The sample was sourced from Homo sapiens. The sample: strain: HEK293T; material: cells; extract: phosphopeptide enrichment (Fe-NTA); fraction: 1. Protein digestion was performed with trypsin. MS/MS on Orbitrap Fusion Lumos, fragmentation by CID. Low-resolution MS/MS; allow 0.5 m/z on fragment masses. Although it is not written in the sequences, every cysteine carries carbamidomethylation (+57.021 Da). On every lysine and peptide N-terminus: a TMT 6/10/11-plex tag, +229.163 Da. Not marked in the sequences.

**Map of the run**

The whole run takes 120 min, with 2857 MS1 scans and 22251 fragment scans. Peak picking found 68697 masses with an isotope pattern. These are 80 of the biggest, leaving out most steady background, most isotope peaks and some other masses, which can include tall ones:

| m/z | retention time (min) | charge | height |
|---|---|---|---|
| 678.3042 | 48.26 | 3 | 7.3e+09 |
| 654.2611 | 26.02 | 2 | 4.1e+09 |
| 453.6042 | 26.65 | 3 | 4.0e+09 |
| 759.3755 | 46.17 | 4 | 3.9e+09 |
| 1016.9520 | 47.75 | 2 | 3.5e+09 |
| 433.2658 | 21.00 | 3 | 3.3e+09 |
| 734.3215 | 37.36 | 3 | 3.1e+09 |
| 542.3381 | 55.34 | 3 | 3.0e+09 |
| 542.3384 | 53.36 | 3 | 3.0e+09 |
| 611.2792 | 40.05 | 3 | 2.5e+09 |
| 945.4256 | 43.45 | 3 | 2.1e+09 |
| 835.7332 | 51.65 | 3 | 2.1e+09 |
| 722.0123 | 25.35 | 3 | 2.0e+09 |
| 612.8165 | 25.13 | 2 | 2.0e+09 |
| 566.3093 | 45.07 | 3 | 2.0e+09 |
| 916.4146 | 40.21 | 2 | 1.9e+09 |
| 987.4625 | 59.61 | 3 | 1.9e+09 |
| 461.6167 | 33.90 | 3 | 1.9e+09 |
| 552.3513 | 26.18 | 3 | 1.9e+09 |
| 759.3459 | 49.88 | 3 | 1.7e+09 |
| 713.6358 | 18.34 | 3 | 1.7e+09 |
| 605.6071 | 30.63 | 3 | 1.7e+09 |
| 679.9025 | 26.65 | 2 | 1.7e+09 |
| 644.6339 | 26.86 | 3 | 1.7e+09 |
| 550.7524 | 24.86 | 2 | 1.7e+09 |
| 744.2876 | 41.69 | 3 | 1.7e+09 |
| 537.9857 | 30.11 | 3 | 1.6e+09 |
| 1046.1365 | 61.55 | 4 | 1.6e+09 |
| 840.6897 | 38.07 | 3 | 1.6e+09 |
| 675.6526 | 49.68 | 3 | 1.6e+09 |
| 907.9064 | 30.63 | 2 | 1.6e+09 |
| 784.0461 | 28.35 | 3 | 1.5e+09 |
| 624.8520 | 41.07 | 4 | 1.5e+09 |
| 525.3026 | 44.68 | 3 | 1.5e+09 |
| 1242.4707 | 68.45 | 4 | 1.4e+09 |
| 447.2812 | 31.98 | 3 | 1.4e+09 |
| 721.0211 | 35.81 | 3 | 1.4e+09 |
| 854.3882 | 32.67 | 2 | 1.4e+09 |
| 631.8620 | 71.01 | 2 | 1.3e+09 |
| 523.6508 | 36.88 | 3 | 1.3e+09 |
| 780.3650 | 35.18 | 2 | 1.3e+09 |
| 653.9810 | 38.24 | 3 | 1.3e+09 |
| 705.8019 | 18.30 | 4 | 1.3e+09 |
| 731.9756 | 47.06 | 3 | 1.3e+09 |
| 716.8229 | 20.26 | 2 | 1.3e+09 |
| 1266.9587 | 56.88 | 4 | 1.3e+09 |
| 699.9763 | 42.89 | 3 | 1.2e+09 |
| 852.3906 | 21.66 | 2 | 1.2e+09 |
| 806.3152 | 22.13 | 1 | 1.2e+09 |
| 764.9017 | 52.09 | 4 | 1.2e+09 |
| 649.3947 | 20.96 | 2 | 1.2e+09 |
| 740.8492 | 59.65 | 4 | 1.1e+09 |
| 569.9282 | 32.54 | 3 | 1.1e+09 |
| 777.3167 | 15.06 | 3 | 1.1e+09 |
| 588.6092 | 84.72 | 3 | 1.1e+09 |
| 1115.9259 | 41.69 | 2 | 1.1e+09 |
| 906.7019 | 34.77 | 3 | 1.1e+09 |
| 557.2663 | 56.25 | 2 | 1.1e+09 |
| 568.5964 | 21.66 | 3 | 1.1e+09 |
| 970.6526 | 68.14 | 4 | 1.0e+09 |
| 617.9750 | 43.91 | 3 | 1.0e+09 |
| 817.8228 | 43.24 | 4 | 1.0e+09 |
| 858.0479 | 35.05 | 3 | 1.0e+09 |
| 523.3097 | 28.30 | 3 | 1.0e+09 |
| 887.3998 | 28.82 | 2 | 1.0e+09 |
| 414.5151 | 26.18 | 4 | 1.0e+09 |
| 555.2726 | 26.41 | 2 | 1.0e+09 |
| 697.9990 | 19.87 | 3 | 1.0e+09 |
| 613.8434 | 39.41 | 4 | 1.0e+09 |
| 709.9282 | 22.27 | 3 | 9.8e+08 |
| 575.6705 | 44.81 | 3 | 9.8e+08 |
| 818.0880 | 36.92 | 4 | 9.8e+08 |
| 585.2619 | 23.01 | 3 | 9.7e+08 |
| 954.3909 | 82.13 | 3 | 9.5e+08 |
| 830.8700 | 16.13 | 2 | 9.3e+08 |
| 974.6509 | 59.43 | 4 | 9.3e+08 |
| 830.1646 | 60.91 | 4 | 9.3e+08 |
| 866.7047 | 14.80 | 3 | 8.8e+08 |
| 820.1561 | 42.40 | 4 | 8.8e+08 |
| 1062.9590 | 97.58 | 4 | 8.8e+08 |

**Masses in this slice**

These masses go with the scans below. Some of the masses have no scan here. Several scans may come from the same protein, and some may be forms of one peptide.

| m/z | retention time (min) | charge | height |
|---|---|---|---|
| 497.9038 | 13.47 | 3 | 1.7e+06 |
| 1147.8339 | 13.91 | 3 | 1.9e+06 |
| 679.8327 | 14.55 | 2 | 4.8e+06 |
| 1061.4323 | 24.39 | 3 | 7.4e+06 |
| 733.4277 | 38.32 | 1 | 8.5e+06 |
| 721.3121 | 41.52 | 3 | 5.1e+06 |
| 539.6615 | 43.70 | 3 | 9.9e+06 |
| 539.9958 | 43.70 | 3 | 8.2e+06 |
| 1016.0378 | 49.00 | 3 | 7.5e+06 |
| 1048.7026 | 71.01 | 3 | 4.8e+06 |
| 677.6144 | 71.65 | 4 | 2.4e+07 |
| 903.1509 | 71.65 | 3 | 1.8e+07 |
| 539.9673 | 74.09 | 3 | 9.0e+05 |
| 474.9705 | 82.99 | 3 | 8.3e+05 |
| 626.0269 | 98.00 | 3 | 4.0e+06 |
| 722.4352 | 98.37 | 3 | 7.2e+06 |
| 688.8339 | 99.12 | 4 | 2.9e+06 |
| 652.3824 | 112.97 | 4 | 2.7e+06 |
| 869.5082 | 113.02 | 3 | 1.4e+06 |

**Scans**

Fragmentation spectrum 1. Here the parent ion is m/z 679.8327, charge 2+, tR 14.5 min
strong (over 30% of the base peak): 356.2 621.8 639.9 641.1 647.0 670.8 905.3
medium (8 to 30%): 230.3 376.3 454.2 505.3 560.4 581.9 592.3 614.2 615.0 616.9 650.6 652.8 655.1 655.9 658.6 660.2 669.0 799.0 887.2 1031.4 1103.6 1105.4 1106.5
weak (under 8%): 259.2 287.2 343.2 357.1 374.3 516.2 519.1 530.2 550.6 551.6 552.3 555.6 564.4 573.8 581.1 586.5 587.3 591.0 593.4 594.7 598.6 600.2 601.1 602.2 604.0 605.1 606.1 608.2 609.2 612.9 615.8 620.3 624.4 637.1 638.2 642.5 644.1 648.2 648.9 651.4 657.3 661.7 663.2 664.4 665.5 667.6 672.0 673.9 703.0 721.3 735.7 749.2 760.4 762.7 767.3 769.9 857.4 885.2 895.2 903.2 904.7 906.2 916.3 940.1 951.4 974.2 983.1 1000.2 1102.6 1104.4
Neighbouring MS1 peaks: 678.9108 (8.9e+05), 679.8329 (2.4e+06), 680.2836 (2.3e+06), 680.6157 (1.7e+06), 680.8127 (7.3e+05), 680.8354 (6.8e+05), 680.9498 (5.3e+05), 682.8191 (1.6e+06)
Ranking:
- GS[Phospho]PSESEK (99%)
Protein: Homeobox protein Hox-C10 (HOXC10, Q9NYD6)
Interpreted peaks: 905.3 y_6, 670.8 precursor-H2O²⁺, 356.2 b_2-H3PO4, 454.2 b_2, 592.3 y_3, 376.3 y_1, 505.3 y_2, 620.3 b_4-H2O, 357.1 b_2-H3PO4 M+1, 287.2 b_1, 906.2 y_6 M+1, 767.3 b_5, 721.3 y_4, 259.2 a_1, 749.2 b_5-H2O, 593.4 y_3 M+1

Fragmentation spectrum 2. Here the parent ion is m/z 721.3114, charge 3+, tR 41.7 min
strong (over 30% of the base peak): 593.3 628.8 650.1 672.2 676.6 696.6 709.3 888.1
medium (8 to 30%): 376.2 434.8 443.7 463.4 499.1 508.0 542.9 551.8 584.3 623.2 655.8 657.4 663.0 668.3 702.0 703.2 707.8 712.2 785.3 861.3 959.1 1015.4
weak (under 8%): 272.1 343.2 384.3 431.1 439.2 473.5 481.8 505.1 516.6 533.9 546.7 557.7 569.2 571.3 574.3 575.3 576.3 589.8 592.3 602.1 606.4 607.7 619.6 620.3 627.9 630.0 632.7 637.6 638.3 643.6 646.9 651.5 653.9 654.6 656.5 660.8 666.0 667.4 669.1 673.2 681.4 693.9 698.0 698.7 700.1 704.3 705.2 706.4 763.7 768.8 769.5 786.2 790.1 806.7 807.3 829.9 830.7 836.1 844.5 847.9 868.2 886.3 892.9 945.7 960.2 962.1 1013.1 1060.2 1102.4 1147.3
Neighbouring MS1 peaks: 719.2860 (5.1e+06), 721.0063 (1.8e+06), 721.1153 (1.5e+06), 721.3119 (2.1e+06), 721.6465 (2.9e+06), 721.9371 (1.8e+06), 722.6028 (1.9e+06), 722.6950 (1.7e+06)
Ranking:
- IPESETESTAS[Phospho]APNS[Phospho]PR (95%)
Protein: Son of sevenless homolog 1 (SOS1, Q07889)
Interpreted peaks: 672.2 b_11-H3PO4²⁺, 628.8 b_10-H2O²⁺, 650.1 y_5, 888.1 y_7, 593.3 b_9-H2O²⁺, 707.8 b_12-H3PO4²⁺, 703.2 y_6-H2O, 712.2 b_11-H2O²⁺, 959.1 y_8, 623.2 y_6-H3PO4, 861.3 y_16-H3PO4²⁺ or y_8-H3PO4, 1015.4 b_7, 443.7 b_6²⁺, 542.9 b_8-H2O²⁺, 785.3 b_5, 551.8 b_8²⁺, 886.3 b_6, 790.1 y_7-H3PO4, 704.3 y_6-H2O M+1, 272.1 y_2, 569.2 b_3, 960.2 y_8 M+1, 1102.4 b_8, 343.2 b_1, 786.2 b_5 M+1, 1147.3 y_10, 1060.2 y_9

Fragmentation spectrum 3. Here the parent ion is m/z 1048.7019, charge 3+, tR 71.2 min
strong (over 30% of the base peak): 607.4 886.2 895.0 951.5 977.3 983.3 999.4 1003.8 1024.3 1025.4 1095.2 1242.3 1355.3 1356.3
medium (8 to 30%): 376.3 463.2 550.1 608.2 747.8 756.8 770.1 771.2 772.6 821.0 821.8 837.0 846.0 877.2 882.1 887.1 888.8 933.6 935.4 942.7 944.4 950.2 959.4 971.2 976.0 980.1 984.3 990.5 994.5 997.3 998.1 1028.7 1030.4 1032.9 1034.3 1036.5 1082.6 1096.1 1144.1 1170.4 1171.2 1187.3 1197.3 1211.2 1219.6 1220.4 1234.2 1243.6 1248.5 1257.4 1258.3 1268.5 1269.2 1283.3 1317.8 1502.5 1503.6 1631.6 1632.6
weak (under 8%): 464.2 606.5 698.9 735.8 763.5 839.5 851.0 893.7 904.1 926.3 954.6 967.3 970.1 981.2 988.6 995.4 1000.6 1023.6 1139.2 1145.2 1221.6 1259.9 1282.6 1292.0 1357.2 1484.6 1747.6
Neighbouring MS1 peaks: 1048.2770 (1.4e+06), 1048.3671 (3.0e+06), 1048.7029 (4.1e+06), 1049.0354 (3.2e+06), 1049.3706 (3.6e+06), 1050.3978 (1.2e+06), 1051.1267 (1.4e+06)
Ranking:
- KALSEFGSKIILLKPIIK (30%)
Protein: Cytoskeleton-associated protein 5 (CKAP5, Q14008), if the peptide is right
Interpreted peaks: 977.3 y_11²⁺, 886.2 b_16³⁺, 376.3 y_1, 933.6 y_10²⁺, 1144.1 y_14²⁺, 1187.3 y_15²⁺

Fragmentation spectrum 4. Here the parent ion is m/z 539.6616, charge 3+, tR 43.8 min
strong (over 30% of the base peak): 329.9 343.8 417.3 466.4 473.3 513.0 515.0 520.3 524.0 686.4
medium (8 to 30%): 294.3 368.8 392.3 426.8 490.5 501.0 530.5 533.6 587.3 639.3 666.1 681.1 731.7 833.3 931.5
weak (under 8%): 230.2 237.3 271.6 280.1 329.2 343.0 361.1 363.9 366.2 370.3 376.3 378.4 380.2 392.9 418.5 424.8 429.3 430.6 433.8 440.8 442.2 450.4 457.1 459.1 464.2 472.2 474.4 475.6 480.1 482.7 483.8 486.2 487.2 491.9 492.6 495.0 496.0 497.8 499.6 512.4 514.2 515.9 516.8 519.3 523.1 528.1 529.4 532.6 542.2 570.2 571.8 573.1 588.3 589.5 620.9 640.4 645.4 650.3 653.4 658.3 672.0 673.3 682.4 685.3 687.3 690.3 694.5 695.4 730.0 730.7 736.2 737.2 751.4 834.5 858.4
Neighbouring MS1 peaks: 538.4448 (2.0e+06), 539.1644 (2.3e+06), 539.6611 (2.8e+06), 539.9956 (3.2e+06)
Ranking:
- KVPPPS[Phospho]PK (99%)
Protein: ATPase family AAA domain-containing protein 5 (ATAD5, Q96QE3)
Interpreted peaks: 524.0 b_6-H3PO4²⁺, 343.8 b_2²⁺, 417.3 y_6-H3PO4²⁺ or y_5²⁺, 686.4 b_2, 473.3 y_2, 466.4 y_6²⁺, 833.3 y_6-H3PO4, 294.3 b_1²⁺, 639.3 y_4-H3PO4, 392.3 b_3²⁺, 533.6 precursor-H2O³⁺, 587.3 b_1, 368.8 y_5-H3PO4²⁺ or y_4²⁺, 931.5 y_6, 474.4 y_2 M+1, 687.3 b_2 M+1, 376.3 y_1, 542.2 y_3-H3PO4, 440.8 b_4²⁺, 588.3 b_1 M+1, 640.4 y_4-H3PO4 M+1

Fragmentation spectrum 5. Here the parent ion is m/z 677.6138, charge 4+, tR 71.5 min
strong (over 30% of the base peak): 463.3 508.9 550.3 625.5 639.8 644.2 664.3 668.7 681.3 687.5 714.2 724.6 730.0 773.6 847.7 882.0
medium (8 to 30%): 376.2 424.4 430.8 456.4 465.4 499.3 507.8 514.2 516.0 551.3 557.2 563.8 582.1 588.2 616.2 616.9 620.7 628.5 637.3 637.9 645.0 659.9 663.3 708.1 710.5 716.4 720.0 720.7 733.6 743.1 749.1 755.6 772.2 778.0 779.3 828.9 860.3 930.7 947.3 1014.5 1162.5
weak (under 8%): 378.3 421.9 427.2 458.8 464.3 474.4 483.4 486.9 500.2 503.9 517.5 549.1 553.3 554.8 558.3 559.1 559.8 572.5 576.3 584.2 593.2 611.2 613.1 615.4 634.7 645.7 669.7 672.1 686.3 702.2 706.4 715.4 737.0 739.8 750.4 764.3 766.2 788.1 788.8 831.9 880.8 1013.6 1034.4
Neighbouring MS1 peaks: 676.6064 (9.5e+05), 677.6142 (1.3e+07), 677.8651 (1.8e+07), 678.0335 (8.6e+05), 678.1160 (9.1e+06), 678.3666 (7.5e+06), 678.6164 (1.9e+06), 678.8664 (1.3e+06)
Ranking:
- TLLSESSSQSSKS[Phospho]PSLSSK (98%)
Protein: Ubiquitin carboxyl-terminal hydrolase 24 (USP24, Q9UPU5)
Interpreted peaks: 644.2 b_4, 668.7 b_11²⁺, 550.3 y_3, 625.5 b_10²⁺, 773.6 y_10²⁺ or b_5, 847.7 b_12²⁺ or y_6, 730.0 y_9²⁺, 882.0 b_13-H3PO4²⁺, 463.3 y_2, 724.6 y_10-H3PO4²⁺, 659.9 b_11-H2O²⁺, 424.4 y_6²⁺, 645.0 b_4 M+1, 582.1 b_9²⁺, 376.2 y_1, 551.3 y_3 M+1, 1014.5 y_7, 507.8 y_7²⁺, 860.3 b_6, 663.3 y_4, 557.2 b_3, 1162.5 b_9, 755.6 y_17³⁺ or b_5-H2O, 458.8 y_7-H3PO4²⁺, 750.4 y_5, 831.9 y_12-H3PO4²⁺, 464.3 y_2 M+1, 558.3 b_3 M+1

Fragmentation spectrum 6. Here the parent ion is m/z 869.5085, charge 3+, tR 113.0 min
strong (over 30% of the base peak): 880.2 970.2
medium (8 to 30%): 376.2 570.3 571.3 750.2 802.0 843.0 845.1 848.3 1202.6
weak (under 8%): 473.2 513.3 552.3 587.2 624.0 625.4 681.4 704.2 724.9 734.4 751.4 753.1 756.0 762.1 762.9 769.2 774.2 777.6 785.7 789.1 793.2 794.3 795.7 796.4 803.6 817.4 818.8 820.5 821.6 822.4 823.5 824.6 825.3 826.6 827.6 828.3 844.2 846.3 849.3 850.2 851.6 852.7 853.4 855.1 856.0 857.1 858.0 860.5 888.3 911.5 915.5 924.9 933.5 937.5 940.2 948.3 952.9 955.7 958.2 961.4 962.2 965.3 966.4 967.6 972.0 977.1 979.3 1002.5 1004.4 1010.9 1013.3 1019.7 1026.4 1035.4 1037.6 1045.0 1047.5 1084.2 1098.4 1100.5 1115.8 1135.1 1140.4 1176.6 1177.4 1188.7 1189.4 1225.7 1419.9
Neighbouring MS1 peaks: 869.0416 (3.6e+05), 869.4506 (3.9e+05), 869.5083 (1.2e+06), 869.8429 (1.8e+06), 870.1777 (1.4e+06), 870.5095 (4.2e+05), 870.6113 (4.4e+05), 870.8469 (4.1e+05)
Ranking:
- PIFFNLNIAAAKPT[Phospho]PPK (99%)
Protein: Protein SON (SON, P18583)
Interpreted peaks: 970.2 b_14-H3PO4²⁺, 880.2 b_12²⁺ or y_12²⁺, 570.3 y_3, 376.2 y_1, 848.3 y_5, 571.3 y_3 M+1, 473.2 y_2, 734.4 b_4, 849.3 y_5 M+1, 552.3 y_3-H2O

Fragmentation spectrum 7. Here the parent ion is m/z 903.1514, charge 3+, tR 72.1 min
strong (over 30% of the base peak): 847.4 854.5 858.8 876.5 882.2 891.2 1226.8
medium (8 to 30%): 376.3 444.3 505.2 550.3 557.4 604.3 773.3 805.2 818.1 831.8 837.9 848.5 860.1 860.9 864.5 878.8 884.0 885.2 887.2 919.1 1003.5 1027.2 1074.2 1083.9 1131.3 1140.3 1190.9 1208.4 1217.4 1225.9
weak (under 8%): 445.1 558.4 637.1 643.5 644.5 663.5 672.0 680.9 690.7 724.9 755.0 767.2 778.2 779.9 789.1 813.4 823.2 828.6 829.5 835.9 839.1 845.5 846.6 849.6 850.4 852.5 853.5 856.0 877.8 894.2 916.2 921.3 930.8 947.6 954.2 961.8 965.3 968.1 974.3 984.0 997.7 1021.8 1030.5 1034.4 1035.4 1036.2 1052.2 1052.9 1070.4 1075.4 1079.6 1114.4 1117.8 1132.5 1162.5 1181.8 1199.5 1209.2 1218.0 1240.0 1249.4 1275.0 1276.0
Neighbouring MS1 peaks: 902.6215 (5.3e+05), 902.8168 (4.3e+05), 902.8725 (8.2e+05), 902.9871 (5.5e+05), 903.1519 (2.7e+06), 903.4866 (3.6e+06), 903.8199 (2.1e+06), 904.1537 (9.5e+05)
The same neutral mass as scan 5, in a different charge state. Recurring here: scan 5's b_3, b_4, b_9, y_1 and y_3.
Ranking:
- TLLSESSSQSSKS[Phospho]PSLSSK (90%)
Protein: Ubiquitin carboxyl-terminal hydrolase 24 (USP24, Q9UPU5)
Interpreted peaks: 882.2 b_13-H3PO4²⁺, 847.4 y_6, 1027.2 y_16-H3PO4²⁺, 848.5 y_6 M+1, 773.3 b_5 or y_10²⁺, 376.3 y_1, 550.3 y_3, 557.4 b_3, 1140.3 y_18-H3PO4²⁺, 837.9 y_11²⁺, 444.3 b_2, 1074.2 b_17-H3PO4²⁺, 919.1 y_14-H3PO4²⁺, 947.6 b_7, 1117.8 b_18-H3PO4²⁺, 680.9 y_9-H3PO4²⁺, 1162.5 b_9, 1030.5 b_16-H3PO4²⁺, 1034.4 b_8, 968.1 y_14²⁺, 445.1 b_2 M+1, 644.5 b_4

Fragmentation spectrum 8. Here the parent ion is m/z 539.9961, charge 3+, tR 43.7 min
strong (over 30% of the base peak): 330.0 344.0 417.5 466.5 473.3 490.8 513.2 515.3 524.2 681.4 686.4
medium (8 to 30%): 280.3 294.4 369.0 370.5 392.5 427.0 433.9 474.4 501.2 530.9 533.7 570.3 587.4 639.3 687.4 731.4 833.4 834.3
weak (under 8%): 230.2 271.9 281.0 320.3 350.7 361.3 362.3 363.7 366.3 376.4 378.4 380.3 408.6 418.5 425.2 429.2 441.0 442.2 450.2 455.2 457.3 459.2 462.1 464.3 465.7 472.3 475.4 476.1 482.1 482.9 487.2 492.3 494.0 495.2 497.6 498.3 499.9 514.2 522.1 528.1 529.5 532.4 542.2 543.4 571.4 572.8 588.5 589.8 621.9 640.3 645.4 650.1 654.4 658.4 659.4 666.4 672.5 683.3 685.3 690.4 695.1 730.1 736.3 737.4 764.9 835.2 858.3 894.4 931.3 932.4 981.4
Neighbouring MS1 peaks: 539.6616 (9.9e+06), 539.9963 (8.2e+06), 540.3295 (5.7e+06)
Ranking:
- KVPPPS[Phospho]PK via the M+1 peak (99%)
Protein: ATPase family AAA domain-containing protein 5 (ATAD5, Q96QE3)
Interpreted peaks: 524.2 b_6-H3PO4²⁺, 344.0 b_2²⁺, 417.5 y_5²⁺ or y_6-H3PO4²⁺, 686.4 b_2, 473.3 y_2, 466.5 y_6²⁺, 392.5 b_3²⁺, 833.4 y_6-H3PO4, 294.4 b_1²⁺, 687.4 b_2 M+1, 587.4 b_1, 533.7 precursor-H2O³⁺, 639.3 y_4-H3PO4, 474.4 y_2 M+1, 369.0 y_5-H3PO4²⁺ or y_4²⁺, 658.4 a_2, 931.3 y_6, 737.4 y_4, 376.4 y_1, 542.2 y_3-H3PO4, 588.5 b_1 M+1, 932.4 y_6 M+1, 543.4 y_3-H3PO4 M+1

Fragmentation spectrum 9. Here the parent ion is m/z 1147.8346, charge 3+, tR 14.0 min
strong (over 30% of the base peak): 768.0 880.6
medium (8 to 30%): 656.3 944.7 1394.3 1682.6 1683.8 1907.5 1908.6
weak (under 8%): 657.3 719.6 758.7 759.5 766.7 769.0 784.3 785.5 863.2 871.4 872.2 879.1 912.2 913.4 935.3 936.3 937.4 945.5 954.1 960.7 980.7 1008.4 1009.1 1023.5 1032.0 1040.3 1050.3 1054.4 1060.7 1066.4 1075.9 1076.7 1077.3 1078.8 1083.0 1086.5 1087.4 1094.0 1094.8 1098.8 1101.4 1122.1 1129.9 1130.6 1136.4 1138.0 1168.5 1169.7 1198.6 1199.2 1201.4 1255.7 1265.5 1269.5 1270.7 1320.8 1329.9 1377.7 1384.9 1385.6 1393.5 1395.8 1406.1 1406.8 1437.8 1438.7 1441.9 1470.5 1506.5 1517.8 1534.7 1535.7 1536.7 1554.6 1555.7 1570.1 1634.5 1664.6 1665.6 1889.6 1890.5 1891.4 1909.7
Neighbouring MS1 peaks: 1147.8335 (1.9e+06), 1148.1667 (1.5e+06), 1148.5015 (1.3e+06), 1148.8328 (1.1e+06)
Ranking: no peptide assigned

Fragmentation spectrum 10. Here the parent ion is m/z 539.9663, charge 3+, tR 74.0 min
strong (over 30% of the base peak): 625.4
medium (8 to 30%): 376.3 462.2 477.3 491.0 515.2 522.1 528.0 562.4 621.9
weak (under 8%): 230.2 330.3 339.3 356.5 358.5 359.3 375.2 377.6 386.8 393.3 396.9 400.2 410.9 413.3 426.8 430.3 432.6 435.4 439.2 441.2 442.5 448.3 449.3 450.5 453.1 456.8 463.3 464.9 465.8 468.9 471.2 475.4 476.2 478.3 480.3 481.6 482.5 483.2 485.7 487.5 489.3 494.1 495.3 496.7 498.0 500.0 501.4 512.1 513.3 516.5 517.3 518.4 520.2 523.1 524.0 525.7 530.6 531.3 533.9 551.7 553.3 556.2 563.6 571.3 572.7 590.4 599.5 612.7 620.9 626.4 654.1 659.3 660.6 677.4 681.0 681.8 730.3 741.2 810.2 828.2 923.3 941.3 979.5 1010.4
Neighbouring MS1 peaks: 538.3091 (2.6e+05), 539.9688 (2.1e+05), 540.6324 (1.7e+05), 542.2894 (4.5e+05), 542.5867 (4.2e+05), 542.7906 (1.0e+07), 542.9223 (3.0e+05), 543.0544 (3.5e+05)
Ranking:
- SAS[Phospho]VSSISLTK (55%)
- S[Phospho]ASVSSISLTK (25%)
- SASVS[Phospho]SISLTK (15%)
Protein: Son of sevenless homolog 1 (SOS1, Q07889)
Interpreted peaks, assuming the first: 621.9 b_10²⁺, 515.2 b_8²⁺, 562.4 b_9-H2O²⁺, 477.3 y_2, 376.3 y_1, 522.1 b_9-H3PO4²⁺, 462.2 b_7-H2O²⁺, 677.4 y_4, 590.4 y_3, 471.2 b_7²⁺, 478.3 y_2 M+1

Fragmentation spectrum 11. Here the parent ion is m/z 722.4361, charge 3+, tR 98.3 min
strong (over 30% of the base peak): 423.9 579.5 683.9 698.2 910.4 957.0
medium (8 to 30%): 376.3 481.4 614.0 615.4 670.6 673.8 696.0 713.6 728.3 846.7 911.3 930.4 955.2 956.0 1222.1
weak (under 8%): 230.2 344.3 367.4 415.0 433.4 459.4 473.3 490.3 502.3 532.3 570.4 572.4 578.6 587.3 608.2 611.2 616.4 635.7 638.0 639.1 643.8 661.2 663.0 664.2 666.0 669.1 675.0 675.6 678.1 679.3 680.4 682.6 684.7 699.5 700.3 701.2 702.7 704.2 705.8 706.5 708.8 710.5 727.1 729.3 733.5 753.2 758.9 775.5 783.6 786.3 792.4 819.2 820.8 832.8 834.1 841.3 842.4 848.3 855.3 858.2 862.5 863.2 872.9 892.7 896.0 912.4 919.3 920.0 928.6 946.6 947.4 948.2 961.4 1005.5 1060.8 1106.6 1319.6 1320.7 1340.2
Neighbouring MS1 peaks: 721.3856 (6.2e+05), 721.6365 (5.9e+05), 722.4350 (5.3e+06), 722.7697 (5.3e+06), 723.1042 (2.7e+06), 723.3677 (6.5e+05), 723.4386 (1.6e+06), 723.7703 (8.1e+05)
Ranking:
- NGTLILS[Phospho]PVDIKK (99%)
Protein: 40S small subunit processome assembly factor 1 (FSAF1, Q8NDD1)
Interpreted peaks: 579.5 y_6²⁺, 423.9 y_3²⁺, 670.6 y_8-H3PO4²⁺, 615.4 b_4, 481.4 y_4²⁺, 846.7 y_3 or b_12-H3PO4²⁺, 728.3 b_5, 614.0 y_7-H3PO4²⁺, 376.3 y_1, 502.3 b_3, 733.5 y_2, 663.0 y_7²⁺, 344.3 b_1, 729.3 b_5 M+1, 1106.6 b_9-H3PO4, 1319.6 b_10, 1320.7 b_10 M+1, 1060.8 y_5, 616.4 b_4 M+1

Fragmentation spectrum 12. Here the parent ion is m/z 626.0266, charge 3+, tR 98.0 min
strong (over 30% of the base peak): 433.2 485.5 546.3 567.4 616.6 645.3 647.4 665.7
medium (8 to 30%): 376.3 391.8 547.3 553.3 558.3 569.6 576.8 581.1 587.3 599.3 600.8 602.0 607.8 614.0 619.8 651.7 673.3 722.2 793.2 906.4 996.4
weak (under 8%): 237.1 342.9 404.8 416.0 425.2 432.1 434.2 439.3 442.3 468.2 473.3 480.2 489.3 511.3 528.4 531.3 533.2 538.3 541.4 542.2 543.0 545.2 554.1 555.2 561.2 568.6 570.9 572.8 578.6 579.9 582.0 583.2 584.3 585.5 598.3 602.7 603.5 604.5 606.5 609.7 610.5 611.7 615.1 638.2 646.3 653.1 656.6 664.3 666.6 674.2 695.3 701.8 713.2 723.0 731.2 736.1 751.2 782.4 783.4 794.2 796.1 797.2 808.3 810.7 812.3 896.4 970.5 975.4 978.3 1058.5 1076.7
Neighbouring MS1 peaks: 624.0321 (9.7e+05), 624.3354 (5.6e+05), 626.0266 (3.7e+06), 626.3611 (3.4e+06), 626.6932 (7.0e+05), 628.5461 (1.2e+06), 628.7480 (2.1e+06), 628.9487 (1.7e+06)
Ranking:
- SVS[Phospho]PLLSTHVLGK (85%)
- S[Phospho]VSPLLSTHVLGK (10%)
Protein: Myb/SANT-like DNA-binding domain-containing protein 3 (MSANTD3, Q96H12)
Interpreted peaks, assuming the first: 546.3 y_3, 616.6 b_9²⁺ or b_10-H3PO4²⁺, 433.2 y_2, 665.7 b_10²⁺, 485.5 y_7²⁺, 647.4 y_10²⁺, 645.3 y_4, 567.4 b_9-H3PO4²⁺, 607.8 b_9-H2O²⁺ or b_9-NH3²⁺, 673.3 b_11-H3PO4²⁺, 599.3 y_9²⁺, 906.4 b_6, 547.3 y_3 M+1, 391.8 y_5²⁺, 376.3 y_1, 793.2 b_5, 542.2 y_8²⁺, 701.8 b_12-H3PO4²⁺, 782.4 y_5, 583.2 b_3, 434.2 y_2 M+1, 646.3 y_4 M+1, 794.2 b_5 M+1, 970.5 y_7, 584.3 b_3 M+1, 783.4 y_5 M+1

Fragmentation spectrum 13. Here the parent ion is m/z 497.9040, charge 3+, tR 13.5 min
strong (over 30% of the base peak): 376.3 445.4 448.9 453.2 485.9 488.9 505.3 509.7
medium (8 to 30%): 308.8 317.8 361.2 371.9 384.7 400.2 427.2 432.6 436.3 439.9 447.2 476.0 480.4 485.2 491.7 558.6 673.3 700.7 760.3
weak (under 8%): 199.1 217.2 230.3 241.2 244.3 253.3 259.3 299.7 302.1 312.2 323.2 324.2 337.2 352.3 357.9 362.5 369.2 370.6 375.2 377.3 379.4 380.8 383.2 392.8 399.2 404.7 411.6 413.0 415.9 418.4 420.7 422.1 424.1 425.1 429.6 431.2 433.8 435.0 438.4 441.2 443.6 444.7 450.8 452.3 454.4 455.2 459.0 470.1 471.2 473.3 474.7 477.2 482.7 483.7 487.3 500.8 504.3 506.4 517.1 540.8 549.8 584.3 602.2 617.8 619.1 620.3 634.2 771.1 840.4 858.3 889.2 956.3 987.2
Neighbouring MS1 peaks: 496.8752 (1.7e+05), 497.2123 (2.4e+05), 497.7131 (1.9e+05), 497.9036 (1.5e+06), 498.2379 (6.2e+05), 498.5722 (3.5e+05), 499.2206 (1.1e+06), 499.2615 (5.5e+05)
Ranking:
- ASES[Phospho]SSEEK (80%)
- AS[Phospho]ESSSEEK (10%)
- ASESS[Phospho]SEEK (5%)
Protein: Protein SON (SON, P18583)
Interpreted peaks, assuming the first: 376.3 y_1, 505.3 y_2, 509.7 b_8-H3PO4²⁺, 445.4 b_7-H3PO4²⁺, 485.2 b_7-H2O²⁺, 558.6 b_8²⁺, 317.8 y_3²⁺, 673.3 b_5-H3PO4, 361.2 y_4²⁺, 760.3 b_6-H3PO4, 858.3 b_6, 377.3 y_1 M+1, 506.4 y_2 M+1

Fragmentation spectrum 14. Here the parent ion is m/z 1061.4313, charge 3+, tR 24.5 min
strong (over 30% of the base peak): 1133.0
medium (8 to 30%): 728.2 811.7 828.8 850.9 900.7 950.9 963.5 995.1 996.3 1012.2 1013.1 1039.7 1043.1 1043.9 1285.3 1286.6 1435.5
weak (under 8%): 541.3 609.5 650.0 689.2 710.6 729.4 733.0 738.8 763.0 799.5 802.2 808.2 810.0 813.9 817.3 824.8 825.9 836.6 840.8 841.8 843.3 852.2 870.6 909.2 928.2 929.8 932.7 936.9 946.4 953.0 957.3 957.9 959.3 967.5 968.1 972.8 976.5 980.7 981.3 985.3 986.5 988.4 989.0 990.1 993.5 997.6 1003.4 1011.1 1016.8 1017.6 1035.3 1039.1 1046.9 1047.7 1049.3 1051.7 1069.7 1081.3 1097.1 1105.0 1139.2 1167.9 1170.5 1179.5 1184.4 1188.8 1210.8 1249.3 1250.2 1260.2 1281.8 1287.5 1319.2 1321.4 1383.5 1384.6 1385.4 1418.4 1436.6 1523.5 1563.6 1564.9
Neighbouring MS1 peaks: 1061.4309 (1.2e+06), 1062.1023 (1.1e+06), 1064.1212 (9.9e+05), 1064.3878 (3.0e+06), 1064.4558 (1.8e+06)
Ranking:
- DQSEQETSDADQHVTSNAS[Phospho]DSESSYR (70%)
- DQSEQETSDADQHVTS[Phospho]NASDSESSYR (10%)
- DQSEQETSDADQHVTSNASDSES[Phospho]SYR (5%)
- DQSEQETSDADQHVTSNASDSESS[Phospho]YR (5%)
Protein: Isoform 2 of Disks large homolog 1 (DLG1, Q12959-2)
Interpreted peaks, assuming the first: 900.7 b_14²⁺, 850.9 b_13²⁺, 728.2 y_6, 1435.5 b_11, 950.9 b_15²⁺, 729.4 y_6 M+1, 817.3 b_5, 1384.6 y_13-H3PO4, 946.4 b_6, 1383.5 y_12, 1436.6 b_11 M+1, 1563.6 b_12, 843.3 y_7, 1081.3 y_9

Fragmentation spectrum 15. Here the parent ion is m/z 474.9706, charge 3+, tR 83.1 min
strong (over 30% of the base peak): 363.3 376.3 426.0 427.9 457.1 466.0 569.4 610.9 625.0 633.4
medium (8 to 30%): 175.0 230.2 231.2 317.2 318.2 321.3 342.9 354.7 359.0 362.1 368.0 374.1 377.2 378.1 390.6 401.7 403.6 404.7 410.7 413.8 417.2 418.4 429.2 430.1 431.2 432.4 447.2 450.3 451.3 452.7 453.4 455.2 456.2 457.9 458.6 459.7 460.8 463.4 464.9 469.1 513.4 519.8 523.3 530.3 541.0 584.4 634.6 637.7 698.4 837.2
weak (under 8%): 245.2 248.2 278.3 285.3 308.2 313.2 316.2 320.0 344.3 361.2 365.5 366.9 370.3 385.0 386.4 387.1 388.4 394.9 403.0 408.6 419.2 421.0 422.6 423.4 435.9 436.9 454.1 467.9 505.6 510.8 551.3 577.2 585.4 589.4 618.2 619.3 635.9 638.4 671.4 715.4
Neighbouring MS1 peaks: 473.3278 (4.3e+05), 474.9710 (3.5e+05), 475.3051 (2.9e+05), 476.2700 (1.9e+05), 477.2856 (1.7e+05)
Ranking:
- LLLERPSPIR (80%)
Protein: RNA-binding protein 15 (RBM15, Q96T37), if the peptide is right
Interpreted peaks: 569.4 b_3 or y_5, 625.0 b_9²⁺, 427.9 y_7²⁺ or b_5²⁺, 363.3 y_6²⁺, 469.1 precursor-H2O³⁺, 455.2 y_4-NH3, 519.8 b_7²⁺, 698.4 b_4, 175.0 y_1, 541.0 y_9²⁺

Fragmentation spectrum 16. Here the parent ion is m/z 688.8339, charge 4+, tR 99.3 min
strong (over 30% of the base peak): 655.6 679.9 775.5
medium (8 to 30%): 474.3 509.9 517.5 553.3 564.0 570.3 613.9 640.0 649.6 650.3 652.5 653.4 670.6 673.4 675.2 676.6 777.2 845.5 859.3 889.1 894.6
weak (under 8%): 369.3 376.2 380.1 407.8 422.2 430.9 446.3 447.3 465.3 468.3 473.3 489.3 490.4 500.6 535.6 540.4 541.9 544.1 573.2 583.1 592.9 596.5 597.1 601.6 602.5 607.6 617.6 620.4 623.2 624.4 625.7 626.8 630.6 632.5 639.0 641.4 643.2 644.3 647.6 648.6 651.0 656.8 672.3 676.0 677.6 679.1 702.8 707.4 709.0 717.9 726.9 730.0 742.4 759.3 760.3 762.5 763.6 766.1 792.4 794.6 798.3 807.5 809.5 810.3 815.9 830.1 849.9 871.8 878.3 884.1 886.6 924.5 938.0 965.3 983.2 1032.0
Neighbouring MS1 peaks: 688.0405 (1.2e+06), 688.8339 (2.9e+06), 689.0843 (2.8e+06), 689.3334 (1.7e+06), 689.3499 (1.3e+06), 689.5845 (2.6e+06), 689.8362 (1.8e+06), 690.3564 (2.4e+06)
Ranking:
- ESPFSTS[Phospho]ASPLLSGSQHFDVPPR (40%)
- ESPFSTSAS[Phospho]PLLSGSQHFDVPPR (35%)
- ESPFST[Phospho]SASPLLSGSQHFDVPPR (5%)
- ES[Phospho]PFSTSASPLLSGSQHFDVPPR (5%)
Protein: Exportin-1 (XPO1, O14980)
Interpreted peaks, assuming the first: 775.5 y_14²⁺, 613.9 y_11²⁺, 894.6 b_16-H3PO4²⁺, 670.6 y_12²⁺, 845.5 y_16-H2O²⁺, 570.3 y_10²⁺ or y_16³⁺, 517.5 y_14³⁺, 889.1 y_17-H3PO4²⁺, 777.2 b_5, 446.3 b_2, 369.3 y_3, 468.3 y_4

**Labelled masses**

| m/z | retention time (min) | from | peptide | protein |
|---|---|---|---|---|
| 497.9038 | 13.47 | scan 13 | ASES[Phospho]SSEEK (site uncertain) | SON |
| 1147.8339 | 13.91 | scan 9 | unknown | - |
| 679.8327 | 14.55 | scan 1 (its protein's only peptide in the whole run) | GS[Phospho]PSESEK | HOXC10 (rests on one peptide) |
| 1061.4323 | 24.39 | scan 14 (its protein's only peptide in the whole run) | DQSEQETSDADQHVTSNAS[Phospho]DSESSYR (site uncertain) | DLG1 (rests on one peptide) |
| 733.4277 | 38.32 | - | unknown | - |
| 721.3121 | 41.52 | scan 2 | IPESETESTAS[Phospho]APNS[Phospho]PR | SOS1 |
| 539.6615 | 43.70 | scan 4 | KVPPPS[Phospho]PK | ATAD5 |
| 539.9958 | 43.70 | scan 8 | KVPPPS[Phospho]PK via the M+1 peak | ATAD5 |
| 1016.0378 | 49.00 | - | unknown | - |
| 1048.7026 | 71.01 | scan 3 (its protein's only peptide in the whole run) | KALSEFGSKIILLKPIIK (only a guess) | CKAP5, if the peptide is right (rests on one peptide) |
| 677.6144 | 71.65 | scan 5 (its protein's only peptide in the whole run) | TLLSESSSQSSKS[Phospho]PSLSSK | USP24 (rests on one peptide) |
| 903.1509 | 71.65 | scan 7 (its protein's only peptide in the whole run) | TLLSESSSQSSKS[Phospho]PSLSSK | USP24 (rests on one peptide) |
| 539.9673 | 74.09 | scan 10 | SAS[Phospho]VSSISLTK (site uncertain) | SOS1 |
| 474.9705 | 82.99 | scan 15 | LLLERPSPIR (uncertain) | RBM15, if the peptide is right |
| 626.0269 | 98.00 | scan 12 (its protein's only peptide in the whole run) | SVS[Phospho]PLLSTHVLGK (site uncertain) | MSANTD3 (rests on one peptide) |
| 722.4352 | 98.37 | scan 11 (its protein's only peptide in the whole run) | NGTLILS[Phospho]PVDIKK | FSAF1 (rests on one peptide) |
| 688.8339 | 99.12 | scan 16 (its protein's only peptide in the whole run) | ESPFSTS[Phospho]ASPLLSGSQHFDVPPR (site uncertain) | XPO1 (rests on one peptide) |
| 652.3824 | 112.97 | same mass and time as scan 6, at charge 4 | PIFFNLNIAAAKPT[Phospho]PPK | SON |
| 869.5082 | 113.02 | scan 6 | PIFFNLNIAAAKPT[Phospho]PPK | SON |

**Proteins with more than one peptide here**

- Scans 2 and 10: 2 peptides of Son of sevenless homolog 1 (SOS1, Q07889). These scans cover residues 1068-1084 and 1132-1142 of its 1333 residues.
- Scans 6 and 13: 2 peptides of Protein SON (SON, P18583). These scans cover residues 1779-1787 and 2150-2166 of its 2426 residues.